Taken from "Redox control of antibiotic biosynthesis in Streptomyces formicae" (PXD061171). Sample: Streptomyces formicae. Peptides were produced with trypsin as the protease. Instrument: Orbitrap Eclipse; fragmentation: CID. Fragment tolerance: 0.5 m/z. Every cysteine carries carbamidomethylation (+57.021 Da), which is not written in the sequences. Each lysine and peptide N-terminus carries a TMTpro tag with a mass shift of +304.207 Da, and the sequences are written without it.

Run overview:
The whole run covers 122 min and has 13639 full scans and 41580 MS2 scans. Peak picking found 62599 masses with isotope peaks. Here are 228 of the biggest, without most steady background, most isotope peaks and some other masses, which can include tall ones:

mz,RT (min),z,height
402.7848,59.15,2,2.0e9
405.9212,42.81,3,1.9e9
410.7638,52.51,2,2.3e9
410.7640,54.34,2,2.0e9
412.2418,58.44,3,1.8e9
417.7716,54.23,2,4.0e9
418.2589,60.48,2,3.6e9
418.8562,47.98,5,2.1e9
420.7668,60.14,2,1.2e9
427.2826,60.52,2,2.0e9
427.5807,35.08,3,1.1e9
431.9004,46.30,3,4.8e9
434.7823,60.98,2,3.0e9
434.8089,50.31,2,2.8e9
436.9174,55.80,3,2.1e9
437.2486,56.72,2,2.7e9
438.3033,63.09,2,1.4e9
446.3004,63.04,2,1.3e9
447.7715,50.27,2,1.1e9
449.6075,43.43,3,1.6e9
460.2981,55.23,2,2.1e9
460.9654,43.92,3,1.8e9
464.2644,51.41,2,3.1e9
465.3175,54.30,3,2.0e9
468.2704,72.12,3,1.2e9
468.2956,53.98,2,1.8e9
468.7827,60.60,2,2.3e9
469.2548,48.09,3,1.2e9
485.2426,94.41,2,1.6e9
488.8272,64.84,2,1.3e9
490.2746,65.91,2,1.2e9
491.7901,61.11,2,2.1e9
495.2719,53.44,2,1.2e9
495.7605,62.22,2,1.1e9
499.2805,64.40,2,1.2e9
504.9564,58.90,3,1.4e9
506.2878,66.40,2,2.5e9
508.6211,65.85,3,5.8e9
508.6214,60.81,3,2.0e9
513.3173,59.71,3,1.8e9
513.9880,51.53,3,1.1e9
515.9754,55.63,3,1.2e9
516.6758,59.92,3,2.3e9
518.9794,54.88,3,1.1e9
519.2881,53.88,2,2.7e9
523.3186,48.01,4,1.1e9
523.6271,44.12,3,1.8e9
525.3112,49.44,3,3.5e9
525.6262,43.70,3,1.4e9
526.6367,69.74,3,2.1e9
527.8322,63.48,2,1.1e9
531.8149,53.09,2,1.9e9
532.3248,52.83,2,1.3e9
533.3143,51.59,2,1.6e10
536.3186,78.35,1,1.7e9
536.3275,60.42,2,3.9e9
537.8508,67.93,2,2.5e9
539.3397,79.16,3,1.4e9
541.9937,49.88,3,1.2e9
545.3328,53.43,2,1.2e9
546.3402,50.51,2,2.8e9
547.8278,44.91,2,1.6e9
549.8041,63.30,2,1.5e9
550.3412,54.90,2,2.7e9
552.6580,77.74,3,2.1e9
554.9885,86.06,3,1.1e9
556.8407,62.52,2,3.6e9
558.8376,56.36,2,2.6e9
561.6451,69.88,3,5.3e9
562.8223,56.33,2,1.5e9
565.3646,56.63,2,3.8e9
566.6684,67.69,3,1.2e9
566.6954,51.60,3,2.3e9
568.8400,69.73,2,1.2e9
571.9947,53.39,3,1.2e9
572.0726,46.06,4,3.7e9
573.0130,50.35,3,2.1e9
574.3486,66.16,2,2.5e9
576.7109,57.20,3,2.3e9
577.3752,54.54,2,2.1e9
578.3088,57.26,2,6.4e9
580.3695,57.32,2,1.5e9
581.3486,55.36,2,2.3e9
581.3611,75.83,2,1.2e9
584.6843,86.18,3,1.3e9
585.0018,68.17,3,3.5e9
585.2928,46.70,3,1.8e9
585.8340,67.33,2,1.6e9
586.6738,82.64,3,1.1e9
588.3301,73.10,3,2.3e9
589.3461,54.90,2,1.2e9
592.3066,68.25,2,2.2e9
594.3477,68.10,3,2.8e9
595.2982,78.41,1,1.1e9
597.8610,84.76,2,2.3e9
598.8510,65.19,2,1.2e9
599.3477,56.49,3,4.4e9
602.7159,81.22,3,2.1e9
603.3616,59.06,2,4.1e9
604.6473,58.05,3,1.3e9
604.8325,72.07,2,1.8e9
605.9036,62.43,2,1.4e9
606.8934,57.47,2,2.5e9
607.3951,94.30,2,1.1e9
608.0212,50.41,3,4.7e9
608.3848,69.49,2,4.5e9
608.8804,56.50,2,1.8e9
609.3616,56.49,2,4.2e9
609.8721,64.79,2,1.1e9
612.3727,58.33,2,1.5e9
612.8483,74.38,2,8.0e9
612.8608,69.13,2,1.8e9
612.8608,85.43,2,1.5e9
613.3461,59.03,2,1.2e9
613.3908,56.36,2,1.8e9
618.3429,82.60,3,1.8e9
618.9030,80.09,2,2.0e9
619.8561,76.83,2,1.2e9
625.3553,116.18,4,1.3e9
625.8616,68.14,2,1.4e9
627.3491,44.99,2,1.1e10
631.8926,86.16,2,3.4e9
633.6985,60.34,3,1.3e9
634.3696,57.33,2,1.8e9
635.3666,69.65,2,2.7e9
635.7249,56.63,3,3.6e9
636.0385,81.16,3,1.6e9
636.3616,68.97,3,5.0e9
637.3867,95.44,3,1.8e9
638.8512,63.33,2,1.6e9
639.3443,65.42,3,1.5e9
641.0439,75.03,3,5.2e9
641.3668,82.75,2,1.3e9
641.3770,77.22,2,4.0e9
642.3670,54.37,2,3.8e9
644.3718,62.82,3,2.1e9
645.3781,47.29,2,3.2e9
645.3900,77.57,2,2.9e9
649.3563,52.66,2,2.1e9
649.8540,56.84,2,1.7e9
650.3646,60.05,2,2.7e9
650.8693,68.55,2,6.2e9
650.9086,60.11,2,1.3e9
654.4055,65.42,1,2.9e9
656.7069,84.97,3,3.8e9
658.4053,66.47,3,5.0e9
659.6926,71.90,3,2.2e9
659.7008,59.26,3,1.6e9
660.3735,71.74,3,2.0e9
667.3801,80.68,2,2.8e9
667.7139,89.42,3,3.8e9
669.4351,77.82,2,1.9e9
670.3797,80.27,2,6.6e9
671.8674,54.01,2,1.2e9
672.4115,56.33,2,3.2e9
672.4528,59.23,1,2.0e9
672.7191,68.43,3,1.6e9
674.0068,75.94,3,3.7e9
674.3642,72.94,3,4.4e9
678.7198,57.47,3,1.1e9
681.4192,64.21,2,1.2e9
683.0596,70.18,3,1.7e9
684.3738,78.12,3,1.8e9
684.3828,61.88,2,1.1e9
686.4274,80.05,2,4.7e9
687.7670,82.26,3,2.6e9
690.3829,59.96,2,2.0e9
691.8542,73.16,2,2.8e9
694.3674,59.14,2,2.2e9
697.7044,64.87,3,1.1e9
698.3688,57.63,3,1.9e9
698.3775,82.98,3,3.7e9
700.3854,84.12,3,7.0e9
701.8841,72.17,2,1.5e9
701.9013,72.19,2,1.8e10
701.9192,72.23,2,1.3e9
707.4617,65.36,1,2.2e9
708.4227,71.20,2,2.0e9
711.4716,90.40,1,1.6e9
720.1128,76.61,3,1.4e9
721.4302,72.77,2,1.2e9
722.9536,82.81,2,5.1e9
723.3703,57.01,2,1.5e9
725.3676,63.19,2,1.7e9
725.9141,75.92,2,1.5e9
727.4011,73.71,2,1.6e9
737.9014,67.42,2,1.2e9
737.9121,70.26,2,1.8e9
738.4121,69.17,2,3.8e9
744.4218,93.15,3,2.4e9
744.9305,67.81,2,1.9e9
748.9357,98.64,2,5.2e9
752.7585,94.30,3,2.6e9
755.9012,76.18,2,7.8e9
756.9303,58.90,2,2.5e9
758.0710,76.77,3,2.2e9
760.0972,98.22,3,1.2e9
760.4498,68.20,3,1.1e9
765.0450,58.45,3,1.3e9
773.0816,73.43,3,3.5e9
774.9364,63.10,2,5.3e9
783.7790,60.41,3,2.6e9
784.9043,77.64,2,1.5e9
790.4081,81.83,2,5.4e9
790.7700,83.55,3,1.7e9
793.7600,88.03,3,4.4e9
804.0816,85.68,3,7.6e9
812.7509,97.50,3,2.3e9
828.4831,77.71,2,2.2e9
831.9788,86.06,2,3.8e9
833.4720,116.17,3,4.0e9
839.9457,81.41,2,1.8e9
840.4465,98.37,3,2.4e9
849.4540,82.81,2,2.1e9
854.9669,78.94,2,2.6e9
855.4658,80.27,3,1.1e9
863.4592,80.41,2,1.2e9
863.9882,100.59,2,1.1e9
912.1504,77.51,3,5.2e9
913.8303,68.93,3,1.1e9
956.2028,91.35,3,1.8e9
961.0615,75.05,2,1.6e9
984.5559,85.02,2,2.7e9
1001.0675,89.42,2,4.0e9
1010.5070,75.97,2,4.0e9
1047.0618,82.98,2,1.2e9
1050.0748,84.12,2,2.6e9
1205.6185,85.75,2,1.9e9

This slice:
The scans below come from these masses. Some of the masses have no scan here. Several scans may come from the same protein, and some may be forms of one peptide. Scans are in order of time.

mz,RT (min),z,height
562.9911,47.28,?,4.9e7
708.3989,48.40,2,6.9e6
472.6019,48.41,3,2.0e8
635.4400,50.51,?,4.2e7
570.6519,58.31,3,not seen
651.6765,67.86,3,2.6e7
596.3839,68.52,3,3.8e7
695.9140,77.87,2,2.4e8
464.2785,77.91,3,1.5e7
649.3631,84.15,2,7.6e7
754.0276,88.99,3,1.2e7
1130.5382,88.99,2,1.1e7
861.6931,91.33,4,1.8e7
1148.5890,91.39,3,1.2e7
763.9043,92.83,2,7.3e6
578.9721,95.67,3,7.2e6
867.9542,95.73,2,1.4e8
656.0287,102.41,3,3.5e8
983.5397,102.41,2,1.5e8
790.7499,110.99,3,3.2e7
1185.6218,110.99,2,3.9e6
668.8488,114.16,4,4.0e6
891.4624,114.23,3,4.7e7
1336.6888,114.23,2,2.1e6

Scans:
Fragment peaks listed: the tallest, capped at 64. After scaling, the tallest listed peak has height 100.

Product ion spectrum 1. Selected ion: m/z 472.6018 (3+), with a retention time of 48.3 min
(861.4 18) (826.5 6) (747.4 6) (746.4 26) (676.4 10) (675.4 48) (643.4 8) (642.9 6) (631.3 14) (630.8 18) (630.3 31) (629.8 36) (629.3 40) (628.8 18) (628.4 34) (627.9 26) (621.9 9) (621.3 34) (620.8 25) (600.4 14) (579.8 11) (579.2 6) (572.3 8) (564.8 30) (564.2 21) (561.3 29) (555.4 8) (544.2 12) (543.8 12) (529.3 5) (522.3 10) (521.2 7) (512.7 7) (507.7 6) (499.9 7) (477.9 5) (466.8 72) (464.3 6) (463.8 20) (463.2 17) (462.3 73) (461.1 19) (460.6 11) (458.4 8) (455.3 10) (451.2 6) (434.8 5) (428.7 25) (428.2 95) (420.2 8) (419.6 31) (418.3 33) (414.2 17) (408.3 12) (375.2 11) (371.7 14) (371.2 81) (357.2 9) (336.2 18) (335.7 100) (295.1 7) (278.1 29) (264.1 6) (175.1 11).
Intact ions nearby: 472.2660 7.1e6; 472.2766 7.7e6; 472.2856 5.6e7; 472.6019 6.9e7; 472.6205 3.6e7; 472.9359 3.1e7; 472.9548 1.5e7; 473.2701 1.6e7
Peak annotations: y1 (175.1), y3 (375.2), y4 (462.3), y5 (561.3), y6 (675.4), y7 (746.4), y8 (861.4), y9 2+ (499.9), b1 (418.3), b2 (555.4), b2 2+ (278.1), b3 2+ (335.7), b4 2+ (371.2), b5 2+ (428.2), b6 2+ (477.9), b7 2+ (521.2), b9 2+ (621.3), p-H2O 3+ (466.8), y4 iso1 (463.2), y6 iso1 (676.4), y7 iso1 (747.4)
Best match: IHDANVSLSR
Confidence: 99%
Also possible: n/a
From: GDP-mannose 6-dehydrogenase (KY5_0166c, A0A291Q116)

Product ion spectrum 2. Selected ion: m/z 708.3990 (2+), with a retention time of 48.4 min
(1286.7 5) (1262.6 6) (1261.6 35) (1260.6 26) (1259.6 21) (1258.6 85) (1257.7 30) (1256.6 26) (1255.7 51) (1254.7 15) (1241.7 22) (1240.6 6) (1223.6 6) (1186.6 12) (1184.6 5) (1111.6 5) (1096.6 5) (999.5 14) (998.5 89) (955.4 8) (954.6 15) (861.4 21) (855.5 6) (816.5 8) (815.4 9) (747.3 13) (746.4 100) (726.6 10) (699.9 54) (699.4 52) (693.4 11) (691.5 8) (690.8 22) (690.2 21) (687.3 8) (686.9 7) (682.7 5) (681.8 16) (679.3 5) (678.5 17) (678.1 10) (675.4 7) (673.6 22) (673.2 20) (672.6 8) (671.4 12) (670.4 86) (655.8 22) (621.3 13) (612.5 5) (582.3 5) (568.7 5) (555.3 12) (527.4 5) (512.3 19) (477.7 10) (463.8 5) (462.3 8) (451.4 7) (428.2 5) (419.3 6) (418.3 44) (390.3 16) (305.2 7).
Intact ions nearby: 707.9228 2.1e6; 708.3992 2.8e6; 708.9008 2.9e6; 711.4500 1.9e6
The same neutral mass as scan 1, at another charge and at about the same time. Shared peaks include scan 1's b1, b2, b6 2+, b9 2+, y4, y6, y7 and y8.
Peak annotations: y4 (462.3), y6 (675.4), y7 (746.4), y8 (861.4), y9 (998.5), b1 (418.3), b2 (555.3), b3 (670.4), b5 (855.5), b6 (954.6), b6 2+ (477.7), b9 (1241.7), b9 2+ (621.3), b9-H2O (1223.6), a1 (390.3), a2 (527.4), p-H2O 2+ (699.4), b1 iso1 (419.3), b3 iso1 (671.4), y7 iso1 (747.3), b6 iso1 (955.4), y9 iso1 (999.5)
Best match: IHDANVSLSR
Confidence: 99%
Also possible: n/a
From: GDP-mannose 6-dehydrogenase (KY5_0166c, A0A291Q116)

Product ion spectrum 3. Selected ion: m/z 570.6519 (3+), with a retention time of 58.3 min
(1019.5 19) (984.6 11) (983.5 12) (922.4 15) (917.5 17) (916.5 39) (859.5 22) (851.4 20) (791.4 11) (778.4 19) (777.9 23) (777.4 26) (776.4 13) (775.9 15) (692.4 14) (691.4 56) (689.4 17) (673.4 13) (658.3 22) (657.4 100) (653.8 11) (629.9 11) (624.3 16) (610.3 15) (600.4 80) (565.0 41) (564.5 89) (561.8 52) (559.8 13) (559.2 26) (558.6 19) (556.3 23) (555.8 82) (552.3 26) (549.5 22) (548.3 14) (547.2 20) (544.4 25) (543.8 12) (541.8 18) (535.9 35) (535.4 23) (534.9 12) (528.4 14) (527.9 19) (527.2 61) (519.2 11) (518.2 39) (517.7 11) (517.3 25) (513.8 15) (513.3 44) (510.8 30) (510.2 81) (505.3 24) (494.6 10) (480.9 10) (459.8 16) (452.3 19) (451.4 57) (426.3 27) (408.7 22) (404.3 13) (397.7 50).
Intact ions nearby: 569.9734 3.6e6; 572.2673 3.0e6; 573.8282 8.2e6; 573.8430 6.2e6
Peak annotations: y6 (600.4), y7 (657.4), y8 2+ (397.7), y9 (851.4), y9 2+ (426.3), y10 (922.4), y11 (1019.5), y11 2+ (510.2), b2 (505.3), b3 (691.4), b5 (859.5), b6 (916.5), b7 2+ (527.2), b8 2+ (555.8), b11 2+ (689.4), b3-H2O (673.4), b7-H2O 2+ (518.2), y4 or b1 (404.3), y13 2+ or b10 2+ (653.8), p-H2O 3+ (565.0), y7 iso1 (658.3), b3 iso1 (692.4), b6 iso1 (917.5)
Best match: VTWPAGHGPVAGTR
Confidence: 99%
Also possible: n/a
From: Acyl carrier protein (KY5_7991, A0A291QMS7)

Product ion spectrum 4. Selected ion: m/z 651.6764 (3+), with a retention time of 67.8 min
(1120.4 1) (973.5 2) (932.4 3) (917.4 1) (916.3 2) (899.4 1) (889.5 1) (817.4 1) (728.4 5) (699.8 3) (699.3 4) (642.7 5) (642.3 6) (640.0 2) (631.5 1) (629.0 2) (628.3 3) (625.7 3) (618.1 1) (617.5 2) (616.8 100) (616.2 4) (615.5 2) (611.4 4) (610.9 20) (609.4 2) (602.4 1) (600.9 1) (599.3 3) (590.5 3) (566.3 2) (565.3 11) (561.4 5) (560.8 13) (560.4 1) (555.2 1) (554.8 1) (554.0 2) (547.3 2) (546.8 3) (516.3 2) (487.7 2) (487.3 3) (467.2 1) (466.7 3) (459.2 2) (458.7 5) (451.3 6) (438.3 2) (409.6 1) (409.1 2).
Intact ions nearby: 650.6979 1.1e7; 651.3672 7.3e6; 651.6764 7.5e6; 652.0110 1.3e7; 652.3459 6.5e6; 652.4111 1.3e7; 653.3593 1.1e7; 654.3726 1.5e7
Peak annotations: nothing assigned
Best match: no confident match

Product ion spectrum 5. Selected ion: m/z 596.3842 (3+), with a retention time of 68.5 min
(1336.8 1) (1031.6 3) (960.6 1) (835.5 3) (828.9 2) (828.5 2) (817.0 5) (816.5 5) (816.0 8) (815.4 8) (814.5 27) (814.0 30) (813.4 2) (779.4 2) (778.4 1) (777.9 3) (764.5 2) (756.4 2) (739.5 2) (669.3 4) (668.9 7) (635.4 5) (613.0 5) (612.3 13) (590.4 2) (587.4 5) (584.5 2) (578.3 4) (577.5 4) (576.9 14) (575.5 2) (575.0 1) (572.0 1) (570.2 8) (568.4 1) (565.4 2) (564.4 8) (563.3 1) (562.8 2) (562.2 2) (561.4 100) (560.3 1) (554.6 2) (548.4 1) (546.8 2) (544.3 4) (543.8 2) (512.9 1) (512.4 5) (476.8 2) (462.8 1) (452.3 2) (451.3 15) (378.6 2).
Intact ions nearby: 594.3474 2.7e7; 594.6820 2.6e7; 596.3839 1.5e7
Peak annotations: y1 (451.3), y2 (564.4), y3 (635.4), y4 (764.5), y5 (835.5), y7 (1031.6), b4 (756.4), b6 2+ (476.8), b7 2+ (512.4), b8 2+ (576.9), b9 2+ (612.3), b10 2+ (668.9), b4-NH3 (739.5), y1 iso1 (452.3), y2 iso1 (565.4)
Best match: RVPVPVAEAIK
Confidence: 99%
Also possible: n/a
From: GDP-mannose 6-dehydrogenase (KY5_0166c, A0A291Q116)

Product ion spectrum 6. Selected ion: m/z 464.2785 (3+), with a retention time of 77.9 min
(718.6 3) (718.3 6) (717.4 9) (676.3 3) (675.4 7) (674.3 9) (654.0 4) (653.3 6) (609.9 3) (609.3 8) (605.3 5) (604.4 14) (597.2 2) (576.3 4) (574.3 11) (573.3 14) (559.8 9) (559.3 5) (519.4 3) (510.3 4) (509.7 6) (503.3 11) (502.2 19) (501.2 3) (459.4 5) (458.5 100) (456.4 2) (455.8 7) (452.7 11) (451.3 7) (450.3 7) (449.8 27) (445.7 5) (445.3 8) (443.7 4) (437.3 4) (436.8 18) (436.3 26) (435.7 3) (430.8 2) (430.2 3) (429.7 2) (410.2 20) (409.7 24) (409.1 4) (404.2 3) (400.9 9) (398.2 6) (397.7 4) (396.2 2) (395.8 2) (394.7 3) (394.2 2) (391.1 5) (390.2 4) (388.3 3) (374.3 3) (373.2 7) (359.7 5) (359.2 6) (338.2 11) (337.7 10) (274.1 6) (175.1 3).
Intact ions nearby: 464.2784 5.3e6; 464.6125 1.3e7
Peak annotations: y1 (175.1), y2 (274.1), y3 (373.2), y4 (502.2), y5 (573.3), y6 (674.3), y6 2+ (337.7), y7 2+ (394.2), b3 (604.4), b4 (717.4), b5 2+ (409.7), b6 2+ (445.3), y8-H2O 2+ (449.8), b5-H2O 2+ (400.9), b6-H2O 2+ (436.3), a3 (576.3), b3 iso1 (605.3)
Best match: IGELTAEVVR
Confidence: 99%
Also possible: n/a
From: GDP-mannose 6-dehydrogenase (KY5_0166c, A0A291Q116)

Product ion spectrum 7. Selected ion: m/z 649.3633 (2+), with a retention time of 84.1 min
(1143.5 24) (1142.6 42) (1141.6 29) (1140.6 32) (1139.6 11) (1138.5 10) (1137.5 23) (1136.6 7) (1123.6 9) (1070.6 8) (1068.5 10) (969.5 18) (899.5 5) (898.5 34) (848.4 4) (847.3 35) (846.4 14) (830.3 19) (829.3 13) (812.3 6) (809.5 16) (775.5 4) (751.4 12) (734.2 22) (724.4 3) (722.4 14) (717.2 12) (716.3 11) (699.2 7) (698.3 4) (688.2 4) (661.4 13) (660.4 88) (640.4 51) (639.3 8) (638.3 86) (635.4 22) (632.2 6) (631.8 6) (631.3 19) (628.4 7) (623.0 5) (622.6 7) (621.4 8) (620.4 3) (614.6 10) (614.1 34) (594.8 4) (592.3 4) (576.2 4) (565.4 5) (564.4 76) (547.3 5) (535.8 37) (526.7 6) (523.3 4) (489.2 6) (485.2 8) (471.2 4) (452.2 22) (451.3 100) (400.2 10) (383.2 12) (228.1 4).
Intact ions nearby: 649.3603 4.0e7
Peak annotations: y4 (400.2), y5 (547.3), y6 (660.4), y7 (775.5), y8 (846.4), b1 (452.2), b2 (523.3), b3 (638.3), b4 (751.4), b5 (898.5), b8 (1123.6), y2-H2O (228.1), y4-NH3 (383.2), y8-NH3 (829.3), b3-H2O (620.4), p-H2O 2+ (640.4), b3 iso1 (639.3), y6 iso1 (661.4), b5 iso1 (899.5)
Best match: FADIFPGAR
Confidence: 99%
Also possible: n/a
From: tRNA (adenine(58)-N(1))-methyltransferase TrmI (KY5_1453c, A0A291Q421)

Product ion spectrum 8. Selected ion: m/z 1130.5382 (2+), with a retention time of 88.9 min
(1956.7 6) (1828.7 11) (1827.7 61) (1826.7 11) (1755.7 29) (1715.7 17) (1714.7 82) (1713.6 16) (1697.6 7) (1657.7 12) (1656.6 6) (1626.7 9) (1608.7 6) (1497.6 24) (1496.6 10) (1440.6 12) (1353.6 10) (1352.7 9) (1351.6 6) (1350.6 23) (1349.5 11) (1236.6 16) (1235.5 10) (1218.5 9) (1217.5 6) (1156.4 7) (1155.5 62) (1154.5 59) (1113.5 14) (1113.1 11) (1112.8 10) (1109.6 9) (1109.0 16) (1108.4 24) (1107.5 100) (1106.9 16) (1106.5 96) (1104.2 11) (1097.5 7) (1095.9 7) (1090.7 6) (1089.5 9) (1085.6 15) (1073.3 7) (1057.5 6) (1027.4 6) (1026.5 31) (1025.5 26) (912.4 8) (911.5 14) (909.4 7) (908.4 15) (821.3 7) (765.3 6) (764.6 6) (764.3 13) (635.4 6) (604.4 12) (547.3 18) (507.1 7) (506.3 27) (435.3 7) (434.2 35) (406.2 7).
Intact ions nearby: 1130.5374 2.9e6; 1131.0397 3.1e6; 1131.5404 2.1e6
Peak annotations: y4 (506.3), y5 (635.4), y6 (821.3), y7 (908.4), y9 (1106.5), y10 (1235.5), y11 (1349.5), y12 (1496.6), y13 (1656.6), y14 (1713.6), y15 (1826.7), b1 (434.2), b2 (547.3), b3 (604.4), b4 (764.3), b5 (911.5), b6 (1025.5), b7 (1154.5), b9 (1352.7), y9-NH3 (1089.5), y10-H2O (1217.5), y10-NH3 (1218.5), b11-NH3 (1608.7), a1 (406.2), b1 iso1 (435.3), y4 iso1 (507.1), y7 iso1 (909.4), b5 iso1 (912.4), y9-NH3 iso1 (1090.7), b9 iso1 (1353.6)
Best match: EIGCFNEPTSWESMIR
Confidence: 99%
Also possible: n/a
From: tRNA (adenine(58)-N(1))-methyltransferase TrmI (KY5_1453c, A0A291Q421)

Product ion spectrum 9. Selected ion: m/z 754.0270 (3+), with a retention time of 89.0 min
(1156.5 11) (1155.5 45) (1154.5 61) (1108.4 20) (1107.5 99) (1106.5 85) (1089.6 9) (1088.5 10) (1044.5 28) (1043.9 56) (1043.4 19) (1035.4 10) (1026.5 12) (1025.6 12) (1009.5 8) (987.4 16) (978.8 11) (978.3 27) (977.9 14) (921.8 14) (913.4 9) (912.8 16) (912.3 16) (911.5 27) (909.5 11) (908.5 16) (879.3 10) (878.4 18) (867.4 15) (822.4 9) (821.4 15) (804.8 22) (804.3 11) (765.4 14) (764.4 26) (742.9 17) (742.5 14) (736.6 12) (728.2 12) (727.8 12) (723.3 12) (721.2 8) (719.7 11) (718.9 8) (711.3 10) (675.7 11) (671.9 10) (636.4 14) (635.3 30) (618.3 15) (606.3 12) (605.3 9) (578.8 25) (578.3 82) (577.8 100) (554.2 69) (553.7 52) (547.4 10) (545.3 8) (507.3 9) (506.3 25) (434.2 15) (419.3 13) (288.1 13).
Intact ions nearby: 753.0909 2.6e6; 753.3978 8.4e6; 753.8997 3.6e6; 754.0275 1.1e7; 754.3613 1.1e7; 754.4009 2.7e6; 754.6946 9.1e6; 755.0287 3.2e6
Same neutral mass as scan 8, in a different charge state and at about the same time. Recurring here: scan 8's b5, b6, b7, y4, y5, y6, y7 and y9.
Peak annotations: y2 (288.1), y3 (419.3), y4 (506.3), y5 (635.3), y6 (821.4), y7 (908.5), y8 (1009.5), y9 (1106.5), y9 2+ (554.2), b1 (434.2), b2 (547.4), b4 (764.4), b5 (911.5), b6 (1025.6), b7 (1154.5), b7 2+ (577.8), b12 2+ (878.4), b14 2+ (987.4), b15 2+ (1043.9), y10 2+ or y5-NH3 (618.3), y6-NH3 or b11-H2O 2+ (804.3), y4 iso1 (507.3), y5 iso1 (636.4), b4 iso1 (765.4), y6 iso1 (822.4), y7 iso1 (909.5), b5 iso1 (912.3), b7 iso1 (1155.5)
Best match: EIGCFNEPTSWESMIR
Confidence: 99%
Also possible: n/a
From: tRNA (adenine(58)-N(1))-methyltransferase TrmI (KY5_1453c, A0A291Q421)

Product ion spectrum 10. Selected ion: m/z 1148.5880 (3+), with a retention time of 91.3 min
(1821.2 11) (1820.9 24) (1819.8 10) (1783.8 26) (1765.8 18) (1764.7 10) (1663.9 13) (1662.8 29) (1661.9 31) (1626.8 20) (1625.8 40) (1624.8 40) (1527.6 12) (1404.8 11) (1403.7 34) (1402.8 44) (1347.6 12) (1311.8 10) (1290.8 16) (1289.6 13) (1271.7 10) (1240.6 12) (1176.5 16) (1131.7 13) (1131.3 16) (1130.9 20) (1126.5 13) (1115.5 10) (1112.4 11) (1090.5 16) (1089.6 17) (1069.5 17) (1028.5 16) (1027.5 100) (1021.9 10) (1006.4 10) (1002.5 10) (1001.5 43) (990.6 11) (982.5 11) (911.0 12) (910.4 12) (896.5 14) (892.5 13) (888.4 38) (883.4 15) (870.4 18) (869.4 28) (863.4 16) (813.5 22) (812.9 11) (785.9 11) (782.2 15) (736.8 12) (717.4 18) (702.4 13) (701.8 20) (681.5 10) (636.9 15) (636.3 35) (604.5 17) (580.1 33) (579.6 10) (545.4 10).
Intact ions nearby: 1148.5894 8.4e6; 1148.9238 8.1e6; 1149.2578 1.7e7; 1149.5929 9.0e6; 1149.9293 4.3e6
Peak annotations: y4 (580.1), y7 (869.4), y8 (982.5), y9 (1069.5), y10 (1126.5), y11 (1240.6), y12 (1311.8), y14 (1527.6), y15 (1624.8), y15 2+ (812.9), y16 2+ (863.4), y19 2+ (1021.9), b4 (717.4), b7 (990.6), b8 (1089.6), b9 (1176.5), b10 (1289.6), b11 (1402.8), b13 (1661.9), b15 2+ (910.4), y17-NH3 (1765.8), b10-H2O (1271.7), y7 iso1 (870.4), b11 iso1 (1403.7), y15 iso1 (1625.8), b13 iso1 (1662.8)
Best match: EAVLGSEVSLICVGTPSEANGSLSTTYLER
Confidence: 99%
Also possible: n/a
From: GDP-mannose 6-dehydrogenase (KY5_0166c, A0A291Q116)

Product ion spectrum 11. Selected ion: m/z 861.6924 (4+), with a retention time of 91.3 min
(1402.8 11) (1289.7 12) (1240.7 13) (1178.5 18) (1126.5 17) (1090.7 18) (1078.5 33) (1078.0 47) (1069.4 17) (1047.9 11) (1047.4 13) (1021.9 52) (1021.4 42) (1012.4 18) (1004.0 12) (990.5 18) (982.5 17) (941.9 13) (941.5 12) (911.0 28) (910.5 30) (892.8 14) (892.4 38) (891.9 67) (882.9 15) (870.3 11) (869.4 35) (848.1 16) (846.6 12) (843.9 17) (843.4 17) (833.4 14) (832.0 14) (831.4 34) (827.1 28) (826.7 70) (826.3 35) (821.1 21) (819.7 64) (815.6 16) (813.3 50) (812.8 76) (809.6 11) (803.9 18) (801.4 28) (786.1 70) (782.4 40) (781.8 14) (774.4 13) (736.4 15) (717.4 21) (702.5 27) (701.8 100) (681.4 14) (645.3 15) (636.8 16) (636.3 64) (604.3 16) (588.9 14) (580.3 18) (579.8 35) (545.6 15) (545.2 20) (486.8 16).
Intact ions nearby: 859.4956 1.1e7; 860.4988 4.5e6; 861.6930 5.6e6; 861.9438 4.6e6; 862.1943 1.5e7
The same neutral mass as scan 10, in a different charge state and at about the same time. Shared peaks include that scan's y4, y7, y8, y9, y10, y11, y15 2+ and y19 2+.
Peak annotations: y4 (580.3), y5 (681.4), y6 (782.4), y7 (869.4), y8 (982.5), y9 (1069.4), y10 (1126.5), y11 (1240.7), y15 2+ (812.8), y17 2+ (891.9), y18 2+ (941.9), y19 2+ (1021.9), y20 2+ (1078.0), y22 2+ (1178.5), b3 (604.3), b4 (717.4), b5 (774.4), b7 (990.5), b10 (1289.7), b11 (1402.8), b15 2+ (910.5), b6-H2O (843.4), y7 iso1 (870.3)
Best match: EAVLGSEVSLICVGTPSEANGSLSTTYLER
Confidence: 99%
Also possible: n/a
From: GDP-mannose 6-dehydrogenase (KY5_0166c, A0A291Q116)

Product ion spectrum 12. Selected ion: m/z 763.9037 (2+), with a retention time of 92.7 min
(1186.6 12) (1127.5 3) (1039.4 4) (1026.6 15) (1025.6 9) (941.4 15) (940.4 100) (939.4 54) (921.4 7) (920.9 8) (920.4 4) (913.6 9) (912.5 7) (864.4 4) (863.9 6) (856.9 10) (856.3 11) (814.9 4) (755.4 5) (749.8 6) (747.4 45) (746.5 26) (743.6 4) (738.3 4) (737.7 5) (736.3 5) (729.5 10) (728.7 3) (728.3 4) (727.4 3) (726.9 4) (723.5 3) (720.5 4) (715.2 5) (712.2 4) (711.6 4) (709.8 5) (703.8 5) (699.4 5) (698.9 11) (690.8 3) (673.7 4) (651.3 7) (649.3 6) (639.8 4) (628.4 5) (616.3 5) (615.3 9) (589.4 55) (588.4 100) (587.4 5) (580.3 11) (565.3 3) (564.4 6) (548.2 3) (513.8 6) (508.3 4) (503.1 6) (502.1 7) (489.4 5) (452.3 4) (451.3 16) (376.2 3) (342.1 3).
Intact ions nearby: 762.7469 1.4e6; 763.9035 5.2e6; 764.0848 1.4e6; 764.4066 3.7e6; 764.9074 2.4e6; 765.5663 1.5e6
Peak annotations: y2 (342.1), y3 (502.1), y4 (615.3), y5 (728.3), y8 (939.4), b1 (376.2), b2 (489.4), b3 (588.4), b7 (912.5), b8 (1025.6), y8-H2O (921.4), y4 iso1 (616.3)
Best match: ALVPGGILCCY
Confidence: 99%
Also possible: n/a
From: tRNA (adenine(58)-N(1))-methyltransferase TrmI (KY5_1453c, A0A291Q421)

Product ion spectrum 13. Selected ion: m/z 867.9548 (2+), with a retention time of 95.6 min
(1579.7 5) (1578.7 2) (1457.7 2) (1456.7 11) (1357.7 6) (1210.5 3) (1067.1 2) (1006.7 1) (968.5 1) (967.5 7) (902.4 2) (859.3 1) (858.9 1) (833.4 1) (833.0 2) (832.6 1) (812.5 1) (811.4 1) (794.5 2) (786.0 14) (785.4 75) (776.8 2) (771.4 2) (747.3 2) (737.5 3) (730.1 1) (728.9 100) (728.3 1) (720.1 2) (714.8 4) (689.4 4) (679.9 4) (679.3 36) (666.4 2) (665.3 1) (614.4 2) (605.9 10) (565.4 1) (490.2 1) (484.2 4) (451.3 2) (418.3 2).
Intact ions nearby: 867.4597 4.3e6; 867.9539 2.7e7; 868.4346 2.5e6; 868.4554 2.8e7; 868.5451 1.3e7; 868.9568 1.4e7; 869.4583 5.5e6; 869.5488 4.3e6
Peak annotations: b1 (418.3), b3 (689.4), b5 (967.5), b5 2+ (484.2), b7 (1210.5), b7 2+ (605.9), b8 (1357.7), b8 2+ (679.3), b9 (1456.7), b9 2+ (728.9), b10 2+ (785.4), b5 iso1 (968.5), b9 iso1 (1457.7)
Best match: IRDYDNEFVLF
Confidence: 99%
Also possible: n/a
From: Acyl carrier protein (KY5_7991, A0A291QMS7)

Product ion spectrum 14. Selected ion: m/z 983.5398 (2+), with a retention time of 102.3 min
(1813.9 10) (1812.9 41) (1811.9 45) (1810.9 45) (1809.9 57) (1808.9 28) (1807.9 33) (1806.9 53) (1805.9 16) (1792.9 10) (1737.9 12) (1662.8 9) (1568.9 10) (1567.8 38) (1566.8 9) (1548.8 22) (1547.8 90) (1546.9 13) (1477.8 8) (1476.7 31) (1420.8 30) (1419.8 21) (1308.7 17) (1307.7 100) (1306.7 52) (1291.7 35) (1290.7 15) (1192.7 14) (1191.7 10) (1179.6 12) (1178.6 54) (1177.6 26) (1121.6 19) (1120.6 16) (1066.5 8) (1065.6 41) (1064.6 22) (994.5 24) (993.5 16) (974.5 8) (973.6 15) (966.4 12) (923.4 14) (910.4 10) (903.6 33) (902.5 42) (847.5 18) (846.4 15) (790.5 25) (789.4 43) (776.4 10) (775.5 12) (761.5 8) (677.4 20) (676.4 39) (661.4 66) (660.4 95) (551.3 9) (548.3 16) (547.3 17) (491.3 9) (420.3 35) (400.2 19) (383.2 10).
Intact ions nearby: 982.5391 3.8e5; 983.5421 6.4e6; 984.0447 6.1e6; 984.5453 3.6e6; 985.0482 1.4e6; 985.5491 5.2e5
Against scan 7, the neutral mass is about 668.35 Da heavier. Recurring here: that scan's y4, y5, y6, y7 and y8. Moved by the same mass: that scan's b1 to 1120.6 (b8 here), b2 to 1191.7 (b9 here), b3 to 1306.7 (b10 here), b4 to 1419.8 (b11 here), b5 to 1566.8 (b12 here).
Peak annotations: y4 (400.2), y5 (547.3), y6 (660.4), y7 (775.5), y8 (846.4), y9 (993.5), y10 (1064.6), y11 (1177.6), y12 (1290.7), y15 (1546.9), b1 (420.3), b2 (491.3), b3 (548.3), b4 (676.4), b5 (789.4), b6 (902.5), b7 (973.6), b8 (1120.6), b9 (1191.7), b10 (1306.7), b11 (1419.8), b12 (1566.8), y4-NH3 (383.2), a5 (761.5), b4 iso1 (677.4), b5 iso1 (790.5)
Best match: DAGQILAFADIFPGAR
Confidence: 99%
Also possible: n/a
From: tRNA (adenine(58)-N(1))-methyltransferase TrmI (KY5_1453c, A0A291Q421)

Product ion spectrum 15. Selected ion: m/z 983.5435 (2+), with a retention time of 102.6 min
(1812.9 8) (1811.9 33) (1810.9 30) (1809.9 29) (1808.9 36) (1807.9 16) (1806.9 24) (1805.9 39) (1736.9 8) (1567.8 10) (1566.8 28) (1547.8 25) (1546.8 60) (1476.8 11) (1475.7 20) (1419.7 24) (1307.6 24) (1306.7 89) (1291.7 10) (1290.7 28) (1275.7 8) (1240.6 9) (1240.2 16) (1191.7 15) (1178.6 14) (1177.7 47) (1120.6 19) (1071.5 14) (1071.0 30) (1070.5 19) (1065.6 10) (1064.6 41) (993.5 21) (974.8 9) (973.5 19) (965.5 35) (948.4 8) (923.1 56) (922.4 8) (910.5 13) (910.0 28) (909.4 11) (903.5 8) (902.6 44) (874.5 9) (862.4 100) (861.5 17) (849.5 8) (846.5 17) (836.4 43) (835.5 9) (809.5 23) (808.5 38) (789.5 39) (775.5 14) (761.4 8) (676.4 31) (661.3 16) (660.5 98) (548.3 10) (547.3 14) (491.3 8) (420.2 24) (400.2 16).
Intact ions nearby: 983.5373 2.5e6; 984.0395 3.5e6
Same precursor as scan 14 and at about the same time. Recurring here: that scan's y6, y7, y8, y9, y10, y11, y12 and y15.
Peak annotations: y4 (400.2), y5 (547.3), y6 (660.5), y7 (775.5), y8 (846.5), y9 (993.5), y10 (1064.6), y11 (1177.7), y12 (1290.7), y14 (1475.7), y15 (1546.8), b1 (420.2), b2 (491.3), b3 (548.3), b4 (676.4), b5 (789.5), b6 (902.6), b7 (973.5), b8 (1120.6), b9 (1191.7), b10 (1306.7), b11 (1419.7), b12 (1566.8), a5 (761.4), a6 (874.5), p-H2O 2+ (974.8), y6 iso1 (661.3), b6 iso1 (903.5), y10 iso1 (1065.6), y11 iso1 (1178.6), y12 iso1 (1291.7), b10 iso1 (1307.6), y14 iso1 (1476.8), y15 iso1 (1547.8), b12 iso1 (1567.8)
Best match: DAGQILAFADIFPGAR
Confidence: 99%
Also possible: n/a
From: tRNA (adenine(58)-N(1))-methyltransferase TrmI (KY5_1453c, A0A291Q421)

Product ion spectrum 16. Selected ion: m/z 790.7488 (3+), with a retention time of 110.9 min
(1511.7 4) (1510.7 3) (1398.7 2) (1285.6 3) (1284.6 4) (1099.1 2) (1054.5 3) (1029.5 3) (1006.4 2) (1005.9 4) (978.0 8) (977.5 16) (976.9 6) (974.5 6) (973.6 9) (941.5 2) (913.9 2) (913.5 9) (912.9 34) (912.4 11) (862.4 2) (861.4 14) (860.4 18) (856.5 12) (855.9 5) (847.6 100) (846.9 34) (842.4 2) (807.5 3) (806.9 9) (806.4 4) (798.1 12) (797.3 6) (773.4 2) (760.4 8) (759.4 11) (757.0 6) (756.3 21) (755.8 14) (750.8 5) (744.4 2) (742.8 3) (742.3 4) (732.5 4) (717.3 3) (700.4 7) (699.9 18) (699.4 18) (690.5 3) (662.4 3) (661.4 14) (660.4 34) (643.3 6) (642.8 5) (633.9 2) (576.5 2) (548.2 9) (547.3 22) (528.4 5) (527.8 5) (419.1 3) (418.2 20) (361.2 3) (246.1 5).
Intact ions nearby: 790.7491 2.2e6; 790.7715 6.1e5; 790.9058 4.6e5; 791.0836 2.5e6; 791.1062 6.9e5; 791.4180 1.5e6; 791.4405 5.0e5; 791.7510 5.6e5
Peak annotations: y2 (246.1), y3 (361.2), y4 (418.2), y5 (547.3), y6 (660.4), y7 (759.4), y8 (860.4), y9 (973.6), y14 2+ (744.4), b6 (941.5), b9 (1284.6), b9 2+ (642.8), b10 2+ (699.4), b11 (1510.7), b11 2+ (756.3), b12 2+ (806.9), b14 2+ (912.9), b15 2+ (977.5), y8-H2O (842.4), b10-H2O 2+ (690.5), b13-H2O 2+ (846.9), y4 iso1 (419.1), y5 iso1 (548.2), y6 iso1 (661.4), y9 iso1 (974.5), b9 iso1 (1285.6), b11 iso1 (1511.7)
Best match: TFTETGLDDLITVLEGDAR
Confidence: 99%
Also possible: n/a
From: O-methyltransferase (KY5_7513c, A0A291QLE1)

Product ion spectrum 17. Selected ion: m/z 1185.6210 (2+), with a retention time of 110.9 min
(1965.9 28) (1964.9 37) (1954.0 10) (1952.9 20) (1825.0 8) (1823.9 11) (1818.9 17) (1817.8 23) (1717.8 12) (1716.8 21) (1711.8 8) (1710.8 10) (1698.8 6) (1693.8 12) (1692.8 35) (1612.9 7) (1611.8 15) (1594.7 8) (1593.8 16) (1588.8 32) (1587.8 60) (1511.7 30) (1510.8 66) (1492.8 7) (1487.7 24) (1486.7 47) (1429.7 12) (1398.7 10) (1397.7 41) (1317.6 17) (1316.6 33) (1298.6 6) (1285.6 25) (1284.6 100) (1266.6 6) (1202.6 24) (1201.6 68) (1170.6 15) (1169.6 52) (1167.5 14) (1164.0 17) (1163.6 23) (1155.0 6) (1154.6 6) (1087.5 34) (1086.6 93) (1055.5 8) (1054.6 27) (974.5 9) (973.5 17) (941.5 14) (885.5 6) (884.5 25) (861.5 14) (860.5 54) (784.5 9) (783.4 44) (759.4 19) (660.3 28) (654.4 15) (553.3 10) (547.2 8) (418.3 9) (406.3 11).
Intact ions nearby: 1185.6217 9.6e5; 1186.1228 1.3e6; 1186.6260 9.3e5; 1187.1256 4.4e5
The same neutral mass as scan 16, in a different charge state and at about the same time. Shared peaks include that scan's b9, b11, y4, y5, y6, y7, y8 and y9.
Peak annotations: y4 (418.3), y5 (547.2), y6 (660.3), y7 (759.4), y8 (860.5), y9 (973.5), y10 (1086.6), y11 (1201.6), y12 (1316.6), y13 (1429.7), y14 (1486.7), y15 (1587.8), y16 (1716.8), y17 (1817.8), y18 (1964.9), b1 (406.3), b2 (553.3), b3 (654.4), b4 (783.4), b5 (884.5), b6 (941.5), b7 (1054.6), b8 (1169.6), b9 (1284.6), b10 (1397.7), b11 (1510.8), b12 (1611.8), b13 (1710.8), b14 (1823.9), b15 (1952.9), y12-H2O (1298.6), y16-H2O (1698.8), b9-H2O (1266.6), b11-H2O (1492.8), b12-H2O (1593.8), b13-H2O (1692.8), b4 iso1 (784.5), y8 iso1 (861.5), b5 iso1 (885.5), y9 iso1 (974.5), b7 iso1 (1055.5), y10 iso1 (1087.5), b8 iso1 (1170.6), y11 iso1 (1202.6), b9 iso1 (1285.6), y12 iso1 (1317.6), b10 iso1 (1398.7), y14 iso1 (1487.7), b11 iso1 (1511.7), y15 iso1 (1588.8), b12-H2O iso1 (1594.7), b12 iso1 (1612.9), b13-H2O iso1 (1693.8), b13 iso1 (1711.8), y16 iso1 (1717.8), y17 iso1 (1818.9), b14 iso1 (1825.0), b15 iso1 (1954.0), y18 iso1 (1965.9)
Best match: TFTETGLDDLITVLEGDAR
Confidence: 99%
Also possible: n/a
From: O-methyltransferase (KY5_7513c, A0A291QLE1)

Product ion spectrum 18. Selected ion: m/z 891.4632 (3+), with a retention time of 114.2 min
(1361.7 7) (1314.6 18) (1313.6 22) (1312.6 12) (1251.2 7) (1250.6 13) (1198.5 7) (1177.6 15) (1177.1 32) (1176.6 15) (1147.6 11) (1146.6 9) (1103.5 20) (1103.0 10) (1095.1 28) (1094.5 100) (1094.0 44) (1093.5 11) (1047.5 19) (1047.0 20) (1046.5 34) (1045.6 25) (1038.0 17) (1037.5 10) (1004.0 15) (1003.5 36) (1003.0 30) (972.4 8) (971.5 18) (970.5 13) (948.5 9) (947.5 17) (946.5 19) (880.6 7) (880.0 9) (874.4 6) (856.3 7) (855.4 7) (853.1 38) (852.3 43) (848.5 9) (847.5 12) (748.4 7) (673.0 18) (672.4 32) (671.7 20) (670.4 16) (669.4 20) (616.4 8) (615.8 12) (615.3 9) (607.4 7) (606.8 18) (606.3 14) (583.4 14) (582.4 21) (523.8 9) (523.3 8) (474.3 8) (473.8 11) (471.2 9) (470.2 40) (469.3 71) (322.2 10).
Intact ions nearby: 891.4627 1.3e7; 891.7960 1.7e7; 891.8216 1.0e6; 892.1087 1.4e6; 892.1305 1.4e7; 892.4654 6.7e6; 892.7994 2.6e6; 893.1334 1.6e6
Peak annotations: y2 (322.2), y3 (469.3), y4 (582.4), y5 (669.4), y7 (855.4), y8 (970.5), y11 (1312.6), b5 (748.4), b6 (847.5), b7 (946.5), b8 (1045.6), b9 (1146.6), b14 2+ (852.3), b18 2+ (1046.5), b20 2+ (1176.6)
Best match: DAAADVVVTTIDNLDDASIFFR
Confidence: 99%
Also possible: n/a
From: Transcriptional regulator, TetR family (KY5_1550c, A0A291Q4V8)

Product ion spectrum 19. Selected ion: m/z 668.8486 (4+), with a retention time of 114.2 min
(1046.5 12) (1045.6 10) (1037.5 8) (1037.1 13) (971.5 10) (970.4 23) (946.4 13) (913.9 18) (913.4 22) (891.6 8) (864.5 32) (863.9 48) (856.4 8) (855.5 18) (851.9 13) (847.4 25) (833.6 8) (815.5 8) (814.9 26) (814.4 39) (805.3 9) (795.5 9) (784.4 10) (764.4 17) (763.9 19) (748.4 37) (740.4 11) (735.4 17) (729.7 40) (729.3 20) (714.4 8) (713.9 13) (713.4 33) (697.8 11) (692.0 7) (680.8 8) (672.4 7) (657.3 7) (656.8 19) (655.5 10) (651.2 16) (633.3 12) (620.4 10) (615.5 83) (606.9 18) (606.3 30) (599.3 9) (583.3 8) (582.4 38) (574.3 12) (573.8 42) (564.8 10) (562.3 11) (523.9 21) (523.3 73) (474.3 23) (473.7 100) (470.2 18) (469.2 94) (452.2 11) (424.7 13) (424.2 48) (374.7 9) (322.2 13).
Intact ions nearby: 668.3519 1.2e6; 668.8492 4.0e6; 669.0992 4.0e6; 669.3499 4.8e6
Same neutral mass as scan 18, in a different charge state and at about the same time. The peaks in common include scan 18's b7, b8, b14 2+, y2, y3, y4, y7 and y8.
Peak annotations: y2 (322.2), y3 (469.2), y4 (582.4), y6 (740.4), y7 (855.5), y8 (970.4), y10 2+ (599.3), y11 2+ (656.8), y12 2+ (713.4), y13 2+ (763.9), y14 2+ (814.4), y15 2+ (863.9), y16 2+ (913.4), b3 (562.3), b4 (633.3), b5 (748.4), b6 (847.4), b7 (946.4), b8 (1045.6), b11 2+ (680.8), b13 2+ (795.5), b14 2+ (851.9), y3-NH3 (452.2), b18-H2O 2+ (1037.1), y3 iso1 (470.2), y4 iso1 (583.3), y7 iso1 (856.4), y8 iso1 (971.5)
Best match: DAAADVVVTTIDNLDDASIFFR
Confidence: 99%
Also possible: n/a
From: Transcriptional regulator, TetR family (KY5_1550c, A0A291Q4V8)

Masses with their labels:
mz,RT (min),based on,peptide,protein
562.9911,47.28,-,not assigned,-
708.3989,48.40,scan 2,IHDANVSLSR,GDP-mannose 6-dehydrogenase (A0A291Q116)
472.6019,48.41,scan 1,IHDANVSLSR,GDP-mannose 6-dehydrogenase (A0A291Q116)
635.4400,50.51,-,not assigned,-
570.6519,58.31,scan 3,VTWPAGHGPVAGTR,Acyl carrier protein (A0A291QMS7)
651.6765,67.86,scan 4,not assigned,-
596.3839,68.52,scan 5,RVPVPVAEAIK,GDP-mannose 6-dehydrogenase (A0A291Q116)
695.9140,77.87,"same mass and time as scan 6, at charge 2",IGELTAEVVR,GDP-mannose 6-dehydrogenase (A0A291Q116)
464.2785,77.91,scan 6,IGELTAEVVR,GDP-mannose 6-dehydrogenase (A0A291Q116)
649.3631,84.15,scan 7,FADIFPGAR,tRNA (adenine(58)-N(1))-methyltransferase TrmI (A0A291Q421)
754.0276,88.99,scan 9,EIGCFNEPTSWESMIR,tRNA (adenine(58)-N(1))-methyltransferase TrmI (A0A291Q421)
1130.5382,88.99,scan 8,EIGCFNEPTSWESMIR,tRNA (adenine(58)-N(1))-methyltransferase TrmI (A0A291Q421)
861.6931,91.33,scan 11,EAVLGSEVSLICVGTPSEANGSLSTTYLER,GDP-mannose 6-dehydrogenase (A0A291Q116)
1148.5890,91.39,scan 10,EAVLGSEVSLICVGTPSEANGSLSTTYLER,GDP-mannose 6-dehydrogenase (A0A291Q116)
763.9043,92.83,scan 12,ALVPGGILCCY,tRNA (adenine(58)-N(1))-methyltransferase TrmI (A0A291Q421)
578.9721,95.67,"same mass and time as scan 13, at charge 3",IRDYDNEFVLF,Acyl carrier protein (A0A291QMS7)
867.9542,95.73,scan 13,IRDYDNEFVLF,Acyl carrier protein (A0A291QMS7)
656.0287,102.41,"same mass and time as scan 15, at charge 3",DAGQILAFADIFPGAR,tRNA (adenine(58)-N(1))-methyltransferase TrmI (A0A291Q421)
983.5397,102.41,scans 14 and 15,DAGQILAFADIFPGAR,tRNA (adenine(58)-N(1))-methyltransferase TrmI (A0A291Q421)
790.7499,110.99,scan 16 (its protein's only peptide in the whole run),TFTETGLDDLITVLEGDAR,O-methyltransferase (A0A291QLE1) (rests on one peptide)
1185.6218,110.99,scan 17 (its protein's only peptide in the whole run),TFTETGLDDLITVLEGDAR,O-methyltransferase (A0A291QLE1) (rests on one peptide)
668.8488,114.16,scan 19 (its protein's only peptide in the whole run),DAAADVVVTTIDNLDDASIFFR,"Transcriptional regulator, TetR family (A0A291Q4V8) (rests on one peptide)"
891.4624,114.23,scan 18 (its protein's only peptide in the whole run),DAAADVVVTTIDNLDDASIFFR,"Transcriptional regulator, TetR family (A0A291Q4V8) (rests on one peptide)"
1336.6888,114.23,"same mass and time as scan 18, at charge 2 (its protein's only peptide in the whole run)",DAAADVVVTTIDNLDDASIFFR,"Transcriptional regulator, TetR family (A0A291Q4V8) (rests on one peptide)"

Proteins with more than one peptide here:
- Scans 1, 2, 5, 6, 10 and 11: 4 peptides of GDP-mannose 6-dehydrogenase (KY5_0166c, A0A291Q116). These scans cover residues 51-60, 72-101, 203-213 and 354-363 of its 441 residues.
- Scans 3 and 13: 2 peptides of Acyl carrier protein (KY5_7991, A0A291QMS7). These scans cover residues 210-223 and 252-262 of its 286 residues.
- Scans 7, 8, 9, 12, 14 and 15: 4 peptides of tRNA (adenine(58)-N(1))-methyltransferase TrmI (KY5_1453c, A0A291Q421). These scans cover residues 94-109, 198-208 and 224-239 of its 300 residues.